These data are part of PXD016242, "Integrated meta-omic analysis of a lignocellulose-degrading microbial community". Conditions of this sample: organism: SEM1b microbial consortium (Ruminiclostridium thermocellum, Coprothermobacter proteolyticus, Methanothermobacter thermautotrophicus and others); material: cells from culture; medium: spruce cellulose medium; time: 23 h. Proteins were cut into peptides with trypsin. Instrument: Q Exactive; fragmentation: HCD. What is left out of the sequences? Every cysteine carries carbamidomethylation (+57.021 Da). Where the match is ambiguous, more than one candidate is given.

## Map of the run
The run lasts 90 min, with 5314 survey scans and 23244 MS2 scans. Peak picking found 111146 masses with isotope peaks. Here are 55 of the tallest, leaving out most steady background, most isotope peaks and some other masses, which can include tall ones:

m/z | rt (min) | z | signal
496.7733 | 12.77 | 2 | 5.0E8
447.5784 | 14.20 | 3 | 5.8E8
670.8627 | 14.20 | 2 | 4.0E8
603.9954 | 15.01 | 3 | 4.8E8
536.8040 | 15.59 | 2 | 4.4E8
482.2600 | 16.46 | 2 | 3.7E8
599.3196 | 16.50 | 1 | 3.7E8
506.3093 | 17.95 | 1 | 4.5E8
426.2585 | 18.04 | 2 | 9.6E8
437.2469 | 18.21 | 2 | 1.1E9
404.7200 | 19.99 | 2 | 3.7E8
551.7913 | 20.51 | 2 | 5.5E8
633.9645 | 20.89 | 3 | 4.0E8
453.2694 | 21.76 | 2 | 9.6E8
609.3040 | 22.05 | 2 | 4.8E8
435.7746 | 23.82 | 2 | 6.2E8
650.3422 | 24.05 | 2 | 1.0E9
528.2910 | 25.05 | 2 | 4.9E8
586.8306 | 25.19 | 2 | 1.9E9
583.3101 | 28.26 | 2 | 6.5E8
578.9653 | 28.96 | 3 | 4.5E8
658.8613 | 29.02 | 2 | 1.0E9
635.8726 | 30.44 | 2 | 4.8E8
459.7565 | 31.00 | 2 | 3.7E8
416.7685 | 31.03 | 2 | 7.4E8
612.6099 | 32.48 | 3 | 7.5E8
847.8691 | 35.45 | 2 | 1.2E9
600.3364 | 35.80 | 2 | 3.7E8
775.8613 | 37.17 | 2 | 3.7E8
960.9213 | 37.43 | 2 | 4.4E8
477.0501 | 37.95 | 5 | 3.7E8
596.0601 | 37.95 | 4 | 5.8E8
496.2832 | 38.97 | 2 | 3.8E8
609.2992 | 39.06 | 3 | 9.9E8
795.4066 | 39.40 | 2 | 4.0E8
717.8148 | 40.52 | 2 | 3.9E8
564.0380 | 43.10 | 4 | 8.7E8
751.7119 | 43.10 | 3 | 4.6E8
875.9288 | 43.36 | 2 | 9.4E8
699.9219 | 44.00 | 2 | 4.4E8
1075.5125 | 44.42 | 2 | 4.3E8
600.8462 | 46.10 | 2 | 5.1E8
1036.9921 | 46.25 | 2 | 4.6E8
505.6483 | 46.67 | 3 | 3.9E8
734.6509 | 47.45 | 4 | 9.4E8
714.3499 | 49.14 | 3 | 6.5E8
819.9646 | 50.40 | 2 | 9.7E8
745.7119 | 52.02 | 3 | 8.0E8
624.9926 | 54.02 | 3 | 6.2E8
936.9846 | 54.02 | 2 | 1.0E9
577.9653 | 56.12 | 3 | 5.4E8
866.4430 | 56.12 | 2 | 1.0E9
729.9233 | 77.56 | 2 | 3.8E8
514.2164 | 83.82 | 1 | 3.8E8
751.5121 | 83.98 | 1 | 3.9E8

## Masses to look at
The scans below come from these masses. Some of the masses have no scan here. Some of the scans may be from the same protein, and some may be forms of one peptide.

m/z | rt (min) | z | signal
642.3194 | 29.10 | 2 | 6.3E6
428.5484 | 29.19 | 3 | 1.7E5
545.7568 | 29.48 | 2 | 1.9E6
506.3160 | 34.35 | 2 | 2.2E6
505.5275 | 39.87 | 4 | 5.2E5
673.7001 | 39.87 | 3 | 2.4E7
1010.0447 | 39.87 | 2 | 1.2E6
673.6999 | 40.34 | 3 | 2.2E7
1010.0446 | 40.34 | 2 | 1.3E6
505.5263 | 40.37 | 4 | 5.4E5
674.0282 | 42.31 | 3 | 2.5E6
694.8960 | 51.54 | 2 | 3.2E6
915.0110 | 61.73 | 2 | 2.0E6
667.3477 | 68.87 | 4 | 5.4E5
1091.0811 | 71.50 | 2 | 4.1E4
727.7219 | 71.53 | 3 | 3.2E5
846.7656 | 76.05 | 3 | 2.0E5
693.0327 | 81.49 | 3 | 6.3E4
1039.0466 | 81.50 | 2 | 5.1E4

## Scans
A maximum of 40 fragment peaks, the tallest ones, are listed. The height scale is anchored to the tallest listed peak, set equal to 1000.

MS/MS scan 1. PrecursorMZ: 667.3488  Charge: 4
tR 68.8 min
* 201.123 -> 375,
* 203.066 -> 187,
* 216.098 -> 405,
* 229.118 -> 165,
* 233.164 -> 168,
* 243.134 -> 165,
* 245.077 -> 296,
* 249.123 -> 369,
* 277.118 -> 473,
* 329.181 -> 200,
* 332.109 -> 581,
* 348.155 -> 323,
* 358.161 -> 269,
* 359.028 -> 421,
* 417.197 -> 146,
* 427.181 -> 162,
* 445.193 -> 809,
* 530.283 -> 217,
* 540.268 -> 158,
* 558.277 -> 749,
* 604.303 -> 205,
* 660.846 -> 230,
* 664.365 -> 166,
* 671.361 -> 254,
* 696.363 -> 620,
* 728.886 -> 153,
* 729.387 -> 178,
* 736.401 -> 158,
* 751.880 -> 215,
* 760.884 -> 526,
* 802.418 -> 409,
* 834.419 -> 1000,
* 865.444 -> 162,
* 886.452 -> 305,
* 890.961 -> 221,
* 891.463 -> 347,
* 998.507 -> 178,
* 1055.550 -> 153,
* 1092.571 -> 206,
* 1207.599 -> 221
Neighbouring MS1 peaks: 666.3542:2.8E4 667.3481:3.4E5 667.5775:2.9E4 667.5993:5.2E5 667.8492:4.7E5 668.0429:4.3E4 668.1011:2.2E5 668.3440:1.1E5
Top candidate: ISEDILSQIFQALDDLEKEM[+15.9949]GKK
Est. probability: 90%
Source protein: Pyruvate, phosphate dikinase (ppdK, F4LSZ5, Tepidanaerobacter acetatoxydans)
Peak annotations:
mz,ion
201.12,b2+
216.10,internal SQ
229.12,internal DI
243.13,internal LE
245.08,internal ED
329.18,internal LSQ
332.11,internal SED
358.16,internal EDI
417.20,a4+
427.18,b4-H2O+
445.19,b4+
530.28,a5+
540.27,b5-H2O+
558.28,b5+
671.36,b6+
728.89,y13-CH4SO++
729.39,y13-CH4SO++ isotope
736.40,y6+
751.88,y13-H2O++
760.88,y13++
802.42,y14-CH4SO++
834.42,y14++
865.44,y7+
886.45,b8+
890.96,y15++
891.46,y15++ isotope
998.51,y17++

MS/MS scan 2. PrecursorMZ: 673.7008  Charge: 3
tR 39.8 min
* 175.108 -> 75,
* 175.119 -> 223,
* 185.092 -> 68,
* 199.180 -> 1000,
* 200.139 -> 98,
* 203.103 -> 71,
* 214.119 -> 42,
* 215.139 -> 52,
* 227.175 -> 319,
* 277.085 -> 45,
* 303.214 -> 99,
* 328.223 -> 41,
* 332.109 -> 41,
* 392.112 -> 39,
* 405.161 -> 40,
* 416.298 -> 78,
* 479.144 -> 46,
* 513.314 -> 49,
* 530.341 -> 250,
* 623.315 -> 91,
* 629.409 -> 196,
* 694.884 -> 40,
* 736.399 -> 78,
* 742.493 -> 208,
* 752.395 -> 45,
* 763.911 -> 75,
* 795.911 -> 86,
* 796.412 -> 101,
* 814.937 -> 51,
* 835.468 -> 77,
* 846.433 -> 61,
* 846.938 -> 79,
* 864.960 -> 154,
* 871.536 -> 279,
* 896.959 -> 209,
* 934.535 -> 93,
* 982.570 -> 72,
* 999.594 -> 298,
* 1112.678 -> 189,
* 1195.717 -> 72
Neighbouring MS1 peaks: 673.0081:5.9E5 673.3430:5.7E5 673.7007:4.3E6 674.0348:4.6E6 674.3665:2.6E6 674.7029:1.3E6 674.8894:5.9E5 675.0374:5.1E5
Top candidate: IITTSDEM[+15.9949]LQELVNLKR
Est. probability: 95%
Source protein: Flagellar hook protein FlgE (Cthe_0474, A3DCN3, Acetivibrio thermocellus)
Peak annotations:
mz,ion
175.11,internal TT-CO
175.12,y1+
185.09,internal TT-H2O
199.18,a2+
200.14,y3-NH3++
203.10,internal TT
214.12,internal VN
215.14,internal IT
227.18,b2+
277.09,internal EM[+15.9949]
303.21,y2+
328.22,b3+
332.11,internal SDE
392.11,internal DEM[+15.9949]
405.16,internal TTSD
416.30,y3+
479.14,internal SDEM[+15.9949]
513.31,y4-NH3+
530.34,y4+
629.41,y5+
694.88,y11++
742.49,y6+
752.40,y12++
763.91,y13-CH4SO++
795.91,y13++
796.41,y13++ isotope
846.43,y14++
846.94,y14++ isotope
864.96,y15-CH4SO++
871.54,y7+
896.96,y15++
982.57,y8-NH3+
999.59,y8+
1112.68,y9+
1195.72,y10-CH4SO+

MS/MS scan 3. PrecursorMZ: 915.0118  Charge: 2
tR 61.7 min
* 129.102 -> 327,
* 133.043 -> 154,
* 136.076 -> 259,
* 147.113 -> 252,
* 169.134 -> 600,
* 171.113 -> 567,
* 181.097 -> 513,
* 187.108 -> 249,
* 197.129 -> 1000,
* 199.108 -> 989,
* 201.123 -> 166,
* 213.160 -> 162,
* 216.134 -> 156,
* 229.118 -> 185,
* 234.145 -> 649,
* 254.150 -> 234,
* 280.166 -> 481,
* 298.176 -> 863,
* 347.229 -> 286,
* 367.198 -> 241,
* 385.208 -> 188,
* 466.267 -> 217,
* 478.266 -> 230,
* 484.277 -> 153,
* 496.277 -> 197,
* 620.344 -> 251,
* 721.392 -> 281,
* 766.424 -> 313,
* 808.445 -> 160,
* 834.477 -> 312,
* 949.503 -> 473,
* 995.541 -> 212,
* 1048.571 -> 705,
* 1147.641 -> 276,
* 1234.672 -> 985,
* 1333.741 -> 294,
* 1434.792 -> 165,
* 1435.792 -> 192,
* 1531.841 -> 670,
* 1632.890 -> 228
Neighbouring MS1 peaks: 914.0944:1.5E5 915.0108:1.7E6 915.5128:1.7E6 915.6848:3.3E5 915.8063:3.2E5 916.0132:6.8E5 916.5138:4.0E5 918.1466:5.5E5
Top candidate: none found

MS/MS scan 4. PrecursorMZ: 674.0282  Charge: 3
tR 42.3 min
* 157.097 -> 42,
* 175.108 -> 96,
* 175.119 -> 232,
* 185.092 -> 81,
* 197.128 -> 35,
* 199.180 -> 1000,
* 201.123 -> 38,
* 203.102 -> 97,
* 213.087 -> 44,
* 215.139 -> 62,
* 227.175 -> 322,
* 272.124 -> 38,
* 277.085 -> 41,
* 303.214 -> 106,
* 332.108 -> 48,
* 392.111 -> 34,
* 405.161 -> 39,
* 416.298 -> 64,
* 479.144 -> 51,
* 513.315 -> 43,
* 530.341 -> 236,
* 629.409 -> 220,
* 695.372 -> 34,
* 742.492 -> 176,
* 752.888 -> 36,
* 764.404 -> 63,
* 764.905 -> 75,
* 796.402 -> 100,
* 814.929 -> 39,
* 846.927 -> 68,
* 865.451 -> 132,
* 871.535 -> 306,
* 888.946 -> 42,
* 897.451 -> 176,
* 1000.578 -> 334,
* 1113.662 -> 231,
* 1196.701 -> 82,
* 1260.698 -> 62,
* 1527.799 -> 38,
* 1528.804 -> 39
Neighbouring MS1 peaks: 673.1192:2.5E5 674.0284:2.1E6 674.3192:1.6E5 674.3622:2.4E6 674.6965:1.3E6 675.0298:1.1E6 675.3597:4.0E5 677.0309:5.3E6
Against scan 2, this peptide measures about 0.98 Da heavier. Shared peaks include scan 2's b2+, y1+, y2+, y3+, y4+, y5+, y6+ and y7+. Moved by the same mass, divided by the ion's charge: scan 2's y8+ to 1000.58, y9+ to 1113.66, y11++ to 695.37, y12++ to 752.89, y13++ to 796.40.
Top candidate: IITTSDEM[+15.9949]LQ[+0.9840]ELVNLKR
Est. probability: 90%
Alternative assignments: IITTSDEM[+15.9949]LQ[+0.9840]ELVNIKR 10%
Source protein: Flagellar hook protein FlgE (Cthe_0474, A3DCN3, Acetivibrio thermocellus)
Peak annotations under the best match:
mz,ion
175.11,internal TT-CO
175.12,y1+
185.09,internal TT-H2O
197.13,internal IT-H2O
199.18,a2+
203.10,internal TT
215.14,internal IT
227.18,b2+
277.09,internal EM[+15.9949]
303.21,y2+
332.11,internal SDE
392.11,internal DEM[+15.9949]
405.16,internal TTSD
416.30,y3+
479.14,internal SDEM[+15.9949]
513.32,y4-NH3+
530.34,y4+
629.41,y5+
695.37,y11++
742.49,y6+
752.89,y12++
764.40,y13-CH4SO++
764.91,y13-CH4SO++ isotope
796.40,y13++
814.93,y14-CH4SO++
846.93,y14++
865.45,y15-CH4SO++
871.54,y7+
897.45,y15++
1000.58,y8+
1113.66,y9+
1196.70,y10-CH4SO+
1260.70,y10+
1527.80,y13-CH4SO+
1528.80,y13-CH4SO+ isotope

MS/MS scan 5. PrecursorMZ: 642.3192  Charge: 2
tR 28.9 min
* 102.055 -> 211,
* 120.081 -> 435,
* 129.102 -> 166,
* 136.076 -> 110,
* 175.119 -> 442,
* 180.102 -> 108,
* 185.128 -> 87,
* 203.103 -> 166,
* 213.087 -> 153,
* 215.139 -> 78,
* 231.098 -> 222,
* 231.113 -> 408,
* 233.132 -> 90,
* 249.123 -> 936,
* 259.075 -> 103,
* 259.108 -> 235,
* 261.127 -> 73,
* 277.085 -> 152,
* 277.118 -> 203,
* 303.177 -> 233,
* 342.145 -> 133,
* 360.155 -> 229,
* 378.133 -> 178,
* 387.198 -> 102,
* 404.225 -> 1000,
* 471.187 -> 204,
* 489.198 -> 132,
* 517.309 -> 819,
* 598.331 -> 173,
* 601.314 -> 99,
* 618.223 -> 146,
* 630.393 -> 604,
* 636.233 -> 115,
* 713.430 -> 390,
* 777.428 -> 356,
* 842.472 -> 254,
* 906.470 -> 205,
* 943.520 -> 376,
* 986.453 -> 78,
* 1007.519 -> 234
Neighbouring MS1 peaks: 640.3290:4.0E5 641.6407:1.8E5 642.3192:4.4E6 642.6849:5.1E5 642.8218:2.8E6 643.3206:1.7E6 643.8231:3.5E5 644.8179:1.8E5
Top candidate: EFTEM[+15.9949]IITQR
Est. probability: 99%
Source protein: Flagellar hook protein FlgE (Cthe_0474, A3DCN3, Acetivibrio thermocellus)
Peak annotations:
mz,ion
102.06,a1+
120.08,immonium F
175.12,y1+
203.10,internal TE-CO
213.09,internal TE-H2O
215.14,internal IT
231.10,internal TE
233.13,internal M[+15.9949]I-CO
249.12,a2+
259.08,internal EM[+15.9949]-H2O
259.11,b2-H2O+
261.13,internal M[+15.9949]I
277.09,internal EM[+15.9949]
277.12,b2+
303.18,y2+
360.16,b3-H2O+
378.13,internal TEM[+15.9949]
387.20,y3-NH3+
404.23,y3+
489.20,b4-H2O+
517.31,y4+
630.39,y5+
636.23,b5-H2O+
713.43,y6-CH4SO+
777.43,y6+
842.47,y7-CH4SO+
906.47,y7+
943.52,y8-CH4SO+
1007.52,y8+

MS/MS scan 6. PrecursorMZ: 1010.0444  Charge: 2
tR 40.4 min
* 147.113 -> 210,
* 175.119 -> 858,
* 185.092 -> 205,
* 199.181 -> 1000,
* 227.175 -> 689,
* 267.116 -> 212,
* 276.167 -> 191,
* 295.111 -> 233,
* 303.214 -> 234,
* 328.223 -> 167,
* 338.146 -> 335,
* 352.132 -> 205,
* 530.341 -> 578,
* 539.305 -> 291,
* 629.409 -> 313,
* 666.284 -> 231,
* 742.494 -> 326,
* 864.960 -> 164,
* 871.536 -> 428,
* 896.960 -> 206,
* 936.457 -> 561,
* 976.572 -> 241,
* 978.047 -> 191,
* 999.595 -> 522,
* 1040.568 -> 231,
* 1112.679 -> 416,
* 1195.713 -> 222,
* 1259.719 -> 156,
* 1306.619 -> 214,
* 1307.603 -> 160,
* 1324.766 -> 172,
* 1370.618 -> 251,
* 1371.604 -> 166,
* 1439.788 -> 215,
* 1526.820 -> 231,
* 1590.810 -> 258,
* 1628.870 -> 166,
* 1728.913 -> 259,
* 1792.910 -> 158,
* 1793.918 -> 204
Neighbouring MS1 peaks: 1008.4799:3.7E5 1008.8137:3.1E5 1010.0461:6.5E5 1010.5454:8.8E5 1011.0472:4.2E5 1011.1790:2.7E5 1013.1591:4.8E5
Same neutral mass as scan 2, in a different charge state. Recurring here: scan 2's y2+, y4+, y5+, y6+, y7+, y8+, y9+ and y15++.
Top candidate: IITTSDEM[+15.9949]LQELVNLKR
Est. probability: 95%
Source protein: Flagellar hook protein FlgE (Cthe_0474, A3DCN3, Acetivibrio thermocellus)
Peak annotations:
mz,ion
175.12,y1+
199.18,a2+
227.18,b2+
303.21,y2+
328.22,b3+
530.34,y4+
629.41,y5+
742.49,y6+
864.96,y15-CH4SO++
871.54,y7+
896.96,y15++
978.05,p-CH4SO++
999.60,y8+
1112.68,y9+
1195.71,y10-CH4SO+
1259.72,y10+
1324.77,y11-CH4SO+
1439.79,y12-CH4SO+
1526.82,y13-CH4SO+
1590.81,y13+
1728.91,y15-CH4SO+
1792.91,y15+
1793.92,y15+ isotope

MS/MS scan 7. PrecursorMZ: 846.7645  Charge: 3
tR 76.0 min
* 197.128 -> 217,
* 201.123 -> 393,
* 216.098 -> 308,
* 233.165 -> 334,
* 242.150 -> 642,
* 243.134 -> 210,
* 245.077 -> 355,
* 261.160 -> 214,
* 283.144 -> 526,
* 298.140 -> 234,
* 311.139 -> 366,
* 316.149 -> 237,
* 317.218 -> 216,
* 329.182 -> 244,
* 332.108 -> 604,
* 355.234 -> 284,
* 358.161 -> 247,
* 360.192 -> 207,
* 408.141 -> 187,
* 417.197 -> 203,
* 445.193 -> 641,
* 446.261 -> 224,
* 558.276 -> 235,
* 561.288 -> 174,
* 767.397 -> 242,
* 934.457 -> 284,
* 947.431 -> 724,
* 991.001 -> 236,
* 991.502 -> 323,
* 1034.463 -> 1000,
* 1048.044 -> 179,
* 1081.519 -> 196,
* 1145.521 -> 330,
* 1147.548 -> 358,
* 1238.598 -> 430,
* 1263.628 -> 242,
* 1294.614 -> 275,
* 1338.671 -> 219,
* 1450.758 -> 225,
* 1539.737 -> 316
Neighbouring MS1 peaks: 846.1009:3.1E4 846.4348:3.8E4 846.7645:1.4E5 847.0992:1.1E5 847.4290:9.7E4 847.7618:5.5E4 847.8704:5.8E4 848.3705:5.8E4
Relative to scan 1, this peptide measures about 128.09 Da lighter. The peaks in common include that scan's b2+, b4+ and b5+. Moved by the same mass, divided by the ion's charge: scan 1's y17++ to 934.46 (y16++ here).
Top candidate: ISEDILSQIFQALDDLEKEM[+15.9949]GK
Est. probability: 60%
Source protein: Pyruvate, phosphate dikinase (ppdK, F4LSZ5, Tepidanaerobacter acetatoxydans), if the peptide is right
Peak annotations:
mz,ion
201.12,b2+
417.20,a4+
445.19,b4+
558.28,b5+
934.46,y16++
991.00,y17++
991.50,y17++ isotope
1539.74,y13+

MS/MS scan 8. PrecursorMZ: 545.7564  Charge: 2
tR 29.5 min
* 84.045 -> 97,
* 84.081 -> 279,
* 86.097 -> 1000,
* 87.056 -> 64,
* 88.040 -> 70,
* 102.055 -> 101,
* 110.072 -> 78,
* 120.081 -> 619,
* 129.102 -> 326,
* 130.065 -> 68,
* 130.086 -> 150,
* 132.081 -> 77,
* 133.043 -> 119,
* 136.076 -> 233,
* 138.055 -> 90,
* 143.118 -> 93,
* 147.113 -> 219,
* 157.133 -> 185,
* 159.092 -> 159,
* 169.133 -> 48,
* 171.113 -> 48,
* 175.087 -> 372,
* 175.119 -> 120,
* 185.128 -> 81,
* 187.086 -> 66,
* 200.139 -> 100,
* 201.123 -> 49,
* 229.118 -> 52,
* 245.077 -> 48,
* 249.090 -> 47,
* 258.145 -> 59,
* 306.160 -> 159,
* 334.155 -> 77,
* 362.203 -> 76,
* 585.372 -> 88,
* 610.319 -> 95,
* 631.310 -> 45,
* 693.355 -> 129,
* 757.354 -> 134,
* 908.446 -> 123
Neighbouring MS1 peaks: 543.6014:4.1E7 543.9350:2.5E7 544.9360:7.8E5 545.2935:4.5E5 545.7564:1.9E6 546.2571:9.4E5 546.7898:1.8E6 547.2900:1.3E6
Top candidate: FWM[+15.9949]TFSQK
Est. probability: 99%
Source protein: Saccharopine dehydrogenase (Cst_c17970, L7VPQ1, Thermoclostridium stercorarium)
Peak annotations:
mz,ion
84.05,immonium Q-NH3
84.08,immonium K-NH3
120.08,immonium F
129.10,y1-H2O+
130.09,y1-NH3+
147.11,y1+
159.09,immonium W
258.15,y2-NH3+
306.16,a2+
334.16,b2+
362.20,y3+
610.32,y5+
693.36,y6-CH4SO+
757.35,y6+

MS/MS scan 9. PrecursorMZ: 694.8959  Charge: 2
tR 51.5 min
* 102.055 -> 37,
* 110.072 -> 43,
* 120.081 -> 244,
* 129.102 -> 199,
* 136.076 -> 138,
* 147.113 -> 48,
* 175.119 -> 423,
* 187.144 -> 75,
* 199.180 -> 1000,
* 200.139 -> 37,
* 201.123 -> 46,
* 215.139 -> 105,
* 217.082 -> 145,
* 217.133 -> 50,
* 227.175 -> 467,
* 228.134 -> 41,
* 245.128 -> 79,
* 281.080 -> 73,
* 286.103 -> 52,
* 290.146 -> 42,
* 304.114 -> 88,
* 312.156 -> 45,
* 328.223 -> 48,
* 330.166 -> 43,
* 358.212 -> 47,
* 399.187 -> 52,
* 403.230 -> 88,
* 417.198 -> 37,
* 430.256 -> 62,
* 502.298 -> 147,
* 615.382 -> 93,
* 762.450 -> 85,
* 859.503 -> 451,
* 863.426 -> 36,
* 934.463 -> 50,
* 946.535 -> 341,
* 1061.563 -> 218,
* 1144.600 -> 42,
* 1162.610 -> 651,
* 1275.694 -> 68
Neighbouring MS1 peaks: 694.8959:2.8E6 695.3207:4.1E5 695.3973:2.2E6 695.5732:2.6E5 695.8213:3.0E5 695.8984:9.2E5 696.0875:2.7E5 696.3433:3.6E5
Top candidate: no peptide assigned

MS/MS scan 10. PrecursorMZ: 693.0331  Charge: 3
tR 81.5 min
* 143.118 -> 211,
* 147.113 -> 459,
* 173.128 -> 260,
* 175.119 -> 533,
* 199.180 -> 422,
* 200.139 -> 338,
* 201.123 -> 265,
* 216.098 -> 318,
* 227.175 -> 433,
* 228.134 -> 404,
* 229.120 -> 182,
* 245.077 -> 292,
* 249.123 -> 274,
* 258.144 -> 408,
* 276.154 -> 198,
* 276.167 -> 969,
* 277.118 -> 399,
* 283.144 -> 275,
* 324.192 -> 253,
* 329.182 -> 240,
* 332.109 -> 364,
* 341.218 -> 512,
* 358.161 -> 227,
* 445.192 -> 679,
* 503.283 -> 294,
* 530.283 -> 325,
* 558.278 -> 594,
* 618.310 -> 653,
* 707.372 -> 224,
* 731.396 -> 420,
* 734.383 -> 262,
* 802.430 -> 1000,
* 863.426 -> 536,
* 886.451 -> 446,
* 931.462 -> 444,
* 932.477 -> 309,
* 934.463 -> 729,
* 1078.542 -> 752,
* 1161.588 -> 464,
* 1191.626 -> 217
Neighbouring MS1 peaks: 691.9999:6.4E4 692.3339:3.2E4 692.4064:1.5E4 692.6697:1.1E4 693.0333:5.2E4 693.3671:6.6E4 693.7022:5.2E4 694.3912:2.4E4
Against scan 1, this peptide measures about 589.29 Da lighter. The peaks in common include that scan's b2+, b4+, b5+ and b8+. Shifted by that mass: scan 1's y6+ to 147.11 (y1+ here), y7+ to 276.15 (y2+ here).
Top candidate: ISEDILSQIFQALDDLEK
Est. probability: 90%
Source protein: Pyruvate, phosphate dikinase (ppdK, F4LSZ5, Tepidanaerobacter acetatoxydans)
Peak annotations:
mz,ion
147.11,y1+
173.13,a2+
201.12,b2+
258.14,y2-H2O+
276.15,y2+
329.18,internal LSQ
332.11,internal SED
358.16,internal EDI
445.19,b4+
530.28,a5+
558.28,b5+
886.45,b8+
1078.54,y9+
1191.63,y10+

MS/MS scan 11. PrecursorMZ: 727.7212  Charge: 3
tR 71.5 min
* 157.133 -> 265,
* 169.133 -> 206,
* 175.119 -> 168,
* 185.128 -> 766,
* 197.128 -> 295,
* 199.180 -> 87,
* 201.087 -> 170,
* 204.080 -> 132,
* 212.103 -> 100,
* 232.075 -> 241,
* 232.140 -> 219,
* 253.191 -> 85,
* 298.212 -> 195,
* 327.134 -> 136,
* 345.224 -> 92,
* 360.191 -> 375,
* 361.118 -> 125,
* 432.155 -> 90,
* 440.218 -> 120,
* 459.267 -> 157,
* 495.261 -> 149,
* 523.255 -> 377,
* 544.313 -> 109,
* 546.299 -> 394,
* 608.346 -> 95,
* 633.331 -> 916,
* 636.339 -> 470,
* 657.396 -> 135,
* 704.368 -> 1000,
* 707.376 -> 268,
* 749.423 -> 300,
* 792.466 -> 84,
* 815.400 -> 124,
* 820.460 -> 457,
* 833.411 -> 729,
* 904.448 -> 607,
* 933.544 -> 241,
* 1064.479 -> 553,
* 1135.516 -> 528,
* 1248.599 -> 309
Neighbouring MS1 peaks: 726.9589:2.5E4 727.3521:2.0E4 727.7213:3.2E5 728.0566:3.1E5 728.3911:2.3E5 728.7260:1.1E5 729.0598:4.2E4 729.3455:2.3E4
Top candidate: LALPVYYIIACAEASSNLGR
Est. probability: 99%
Source protein: Glutamyl-tRNA(Gln) amidotransferase subunit A (gatA, A3DFN9, Acetivibrio thermocellus)
Peak annotations:
mz,ion
157.13,a2+
169.13,internal PV-CO
175.12,y1+
185.13,b2+
197.13,internal PV
201.09,internal AE
204.08,internal AC-CO
232.08,internal AC
232.14,y2+
298.21,b3+
327.13,internal YY
345.22,y3+
360.19,internal PVY
361.12,internal CAE
432.16,internal ACAE
440.22,internal YYI
459.27,y4+
523.26,internal PVYY
546.30,y5+
633.33,y6+
636.34,internal PVYYI
657.40,b6+
704.37,y7+
749.42,internal PVYYII
792.47,a7+
815.40,y8-H2O+
820.46,b7+
833.41,y8+
904.45,y9+
933.54,b8+
1064.48,y10+
1135.52,y11+
1248.60,y12+

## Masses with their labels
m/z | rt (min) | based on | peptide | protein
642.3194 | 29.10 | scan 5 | EFTEM[+15.9949]IITQR | Flagellar hook protein FlgE (A3DCN3)
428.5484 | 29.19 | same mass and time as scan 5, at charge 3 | EFTEM[+15.9949]IITQR | Flagellar hook protein FlgE (A3DCN3)
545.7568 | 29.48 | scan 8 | FWM[+15.9949]TFSQK | Saccharopine dehydrogenase (L7VPQ1)
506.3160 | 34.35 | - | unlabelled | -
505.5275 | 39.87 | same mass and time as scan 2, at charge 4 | IITTSDEM[+15.9949]LQELVNLKR | Flagellar hook protein FlgE (A3DCN3)
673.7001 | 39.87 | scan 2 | IITTSDEM[+15.9949]LQELVNLKR | Flagellar hook protein FlgE (A3DCN3)
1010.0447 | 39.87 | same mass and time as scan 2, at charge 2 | IITTSDEM[+15.9949]LQELVNLKR | Flagellar hook protein FlgE (A3DCN3)
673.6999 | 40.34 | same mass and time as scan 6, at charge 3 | IITTSDEM[+15.9949]LQELVNLKR | Flagellar hook protein FlgE (A3DCN3)
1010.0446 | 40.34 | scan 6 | IITTSDEM[+15.9949]LQELVNLKR | Flagellar hook protein FlgE (A3DCN3)
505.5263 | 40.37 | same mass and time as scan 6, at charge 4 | IITTSDEM[+15.9949]LQELVNLKR | Flagellar hook protein FlgE (A3DCN3)
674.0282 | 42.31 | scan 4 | IITTSDEM[+15.9949]LQ[+0.9840]ELVNLKR | Flagellar hook protein FlgE (A3DCN3)
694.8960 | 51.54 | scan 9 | unlabelled | -
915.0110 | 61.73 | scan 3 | unlabelled | -
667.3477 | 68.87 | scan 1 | ISEDILSQIFQALDDLEKEM[+15.9949]GKK | ppdK
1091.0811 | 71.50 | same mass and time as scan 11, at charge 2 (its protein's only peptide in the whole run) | LALPVYYIIACAEASSNLGR | gatA (rests on one peptide)
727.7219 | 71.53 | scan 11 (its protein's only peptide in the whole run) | LALPVYYIIACAEASSNLGR | gatA (rests on one peptide)
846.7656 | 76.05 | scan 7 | ISEDILSQIFQALDDLEKEM[+15.9949]GK (uncertain) | ppdK, if the peptide is right
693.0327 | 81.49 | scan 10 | ISEDILSQIFQALDDLEK | ppdK
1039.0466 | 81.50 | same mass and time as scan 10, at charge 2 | ISEDILSQIFQALDDLEK | ppdK

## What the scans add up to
- Scans 1 and 10: 2 peptides of Pyruvate, phosphate dikinase (ppdK, F4LSZ5, Tepidanaerobacter acetatoxydans). These scans cover residues 58-80 of its 879 residues. Scan 7 may belong here too.
- Scans 2, 4, 5 and 6: 2 peptides of Flagellar hook protein FlgE (Cthe_0474, A3DCN3, Acetivibrio thermocellus). These scans cover residues 407-416 and 424-440 of its 440 residues.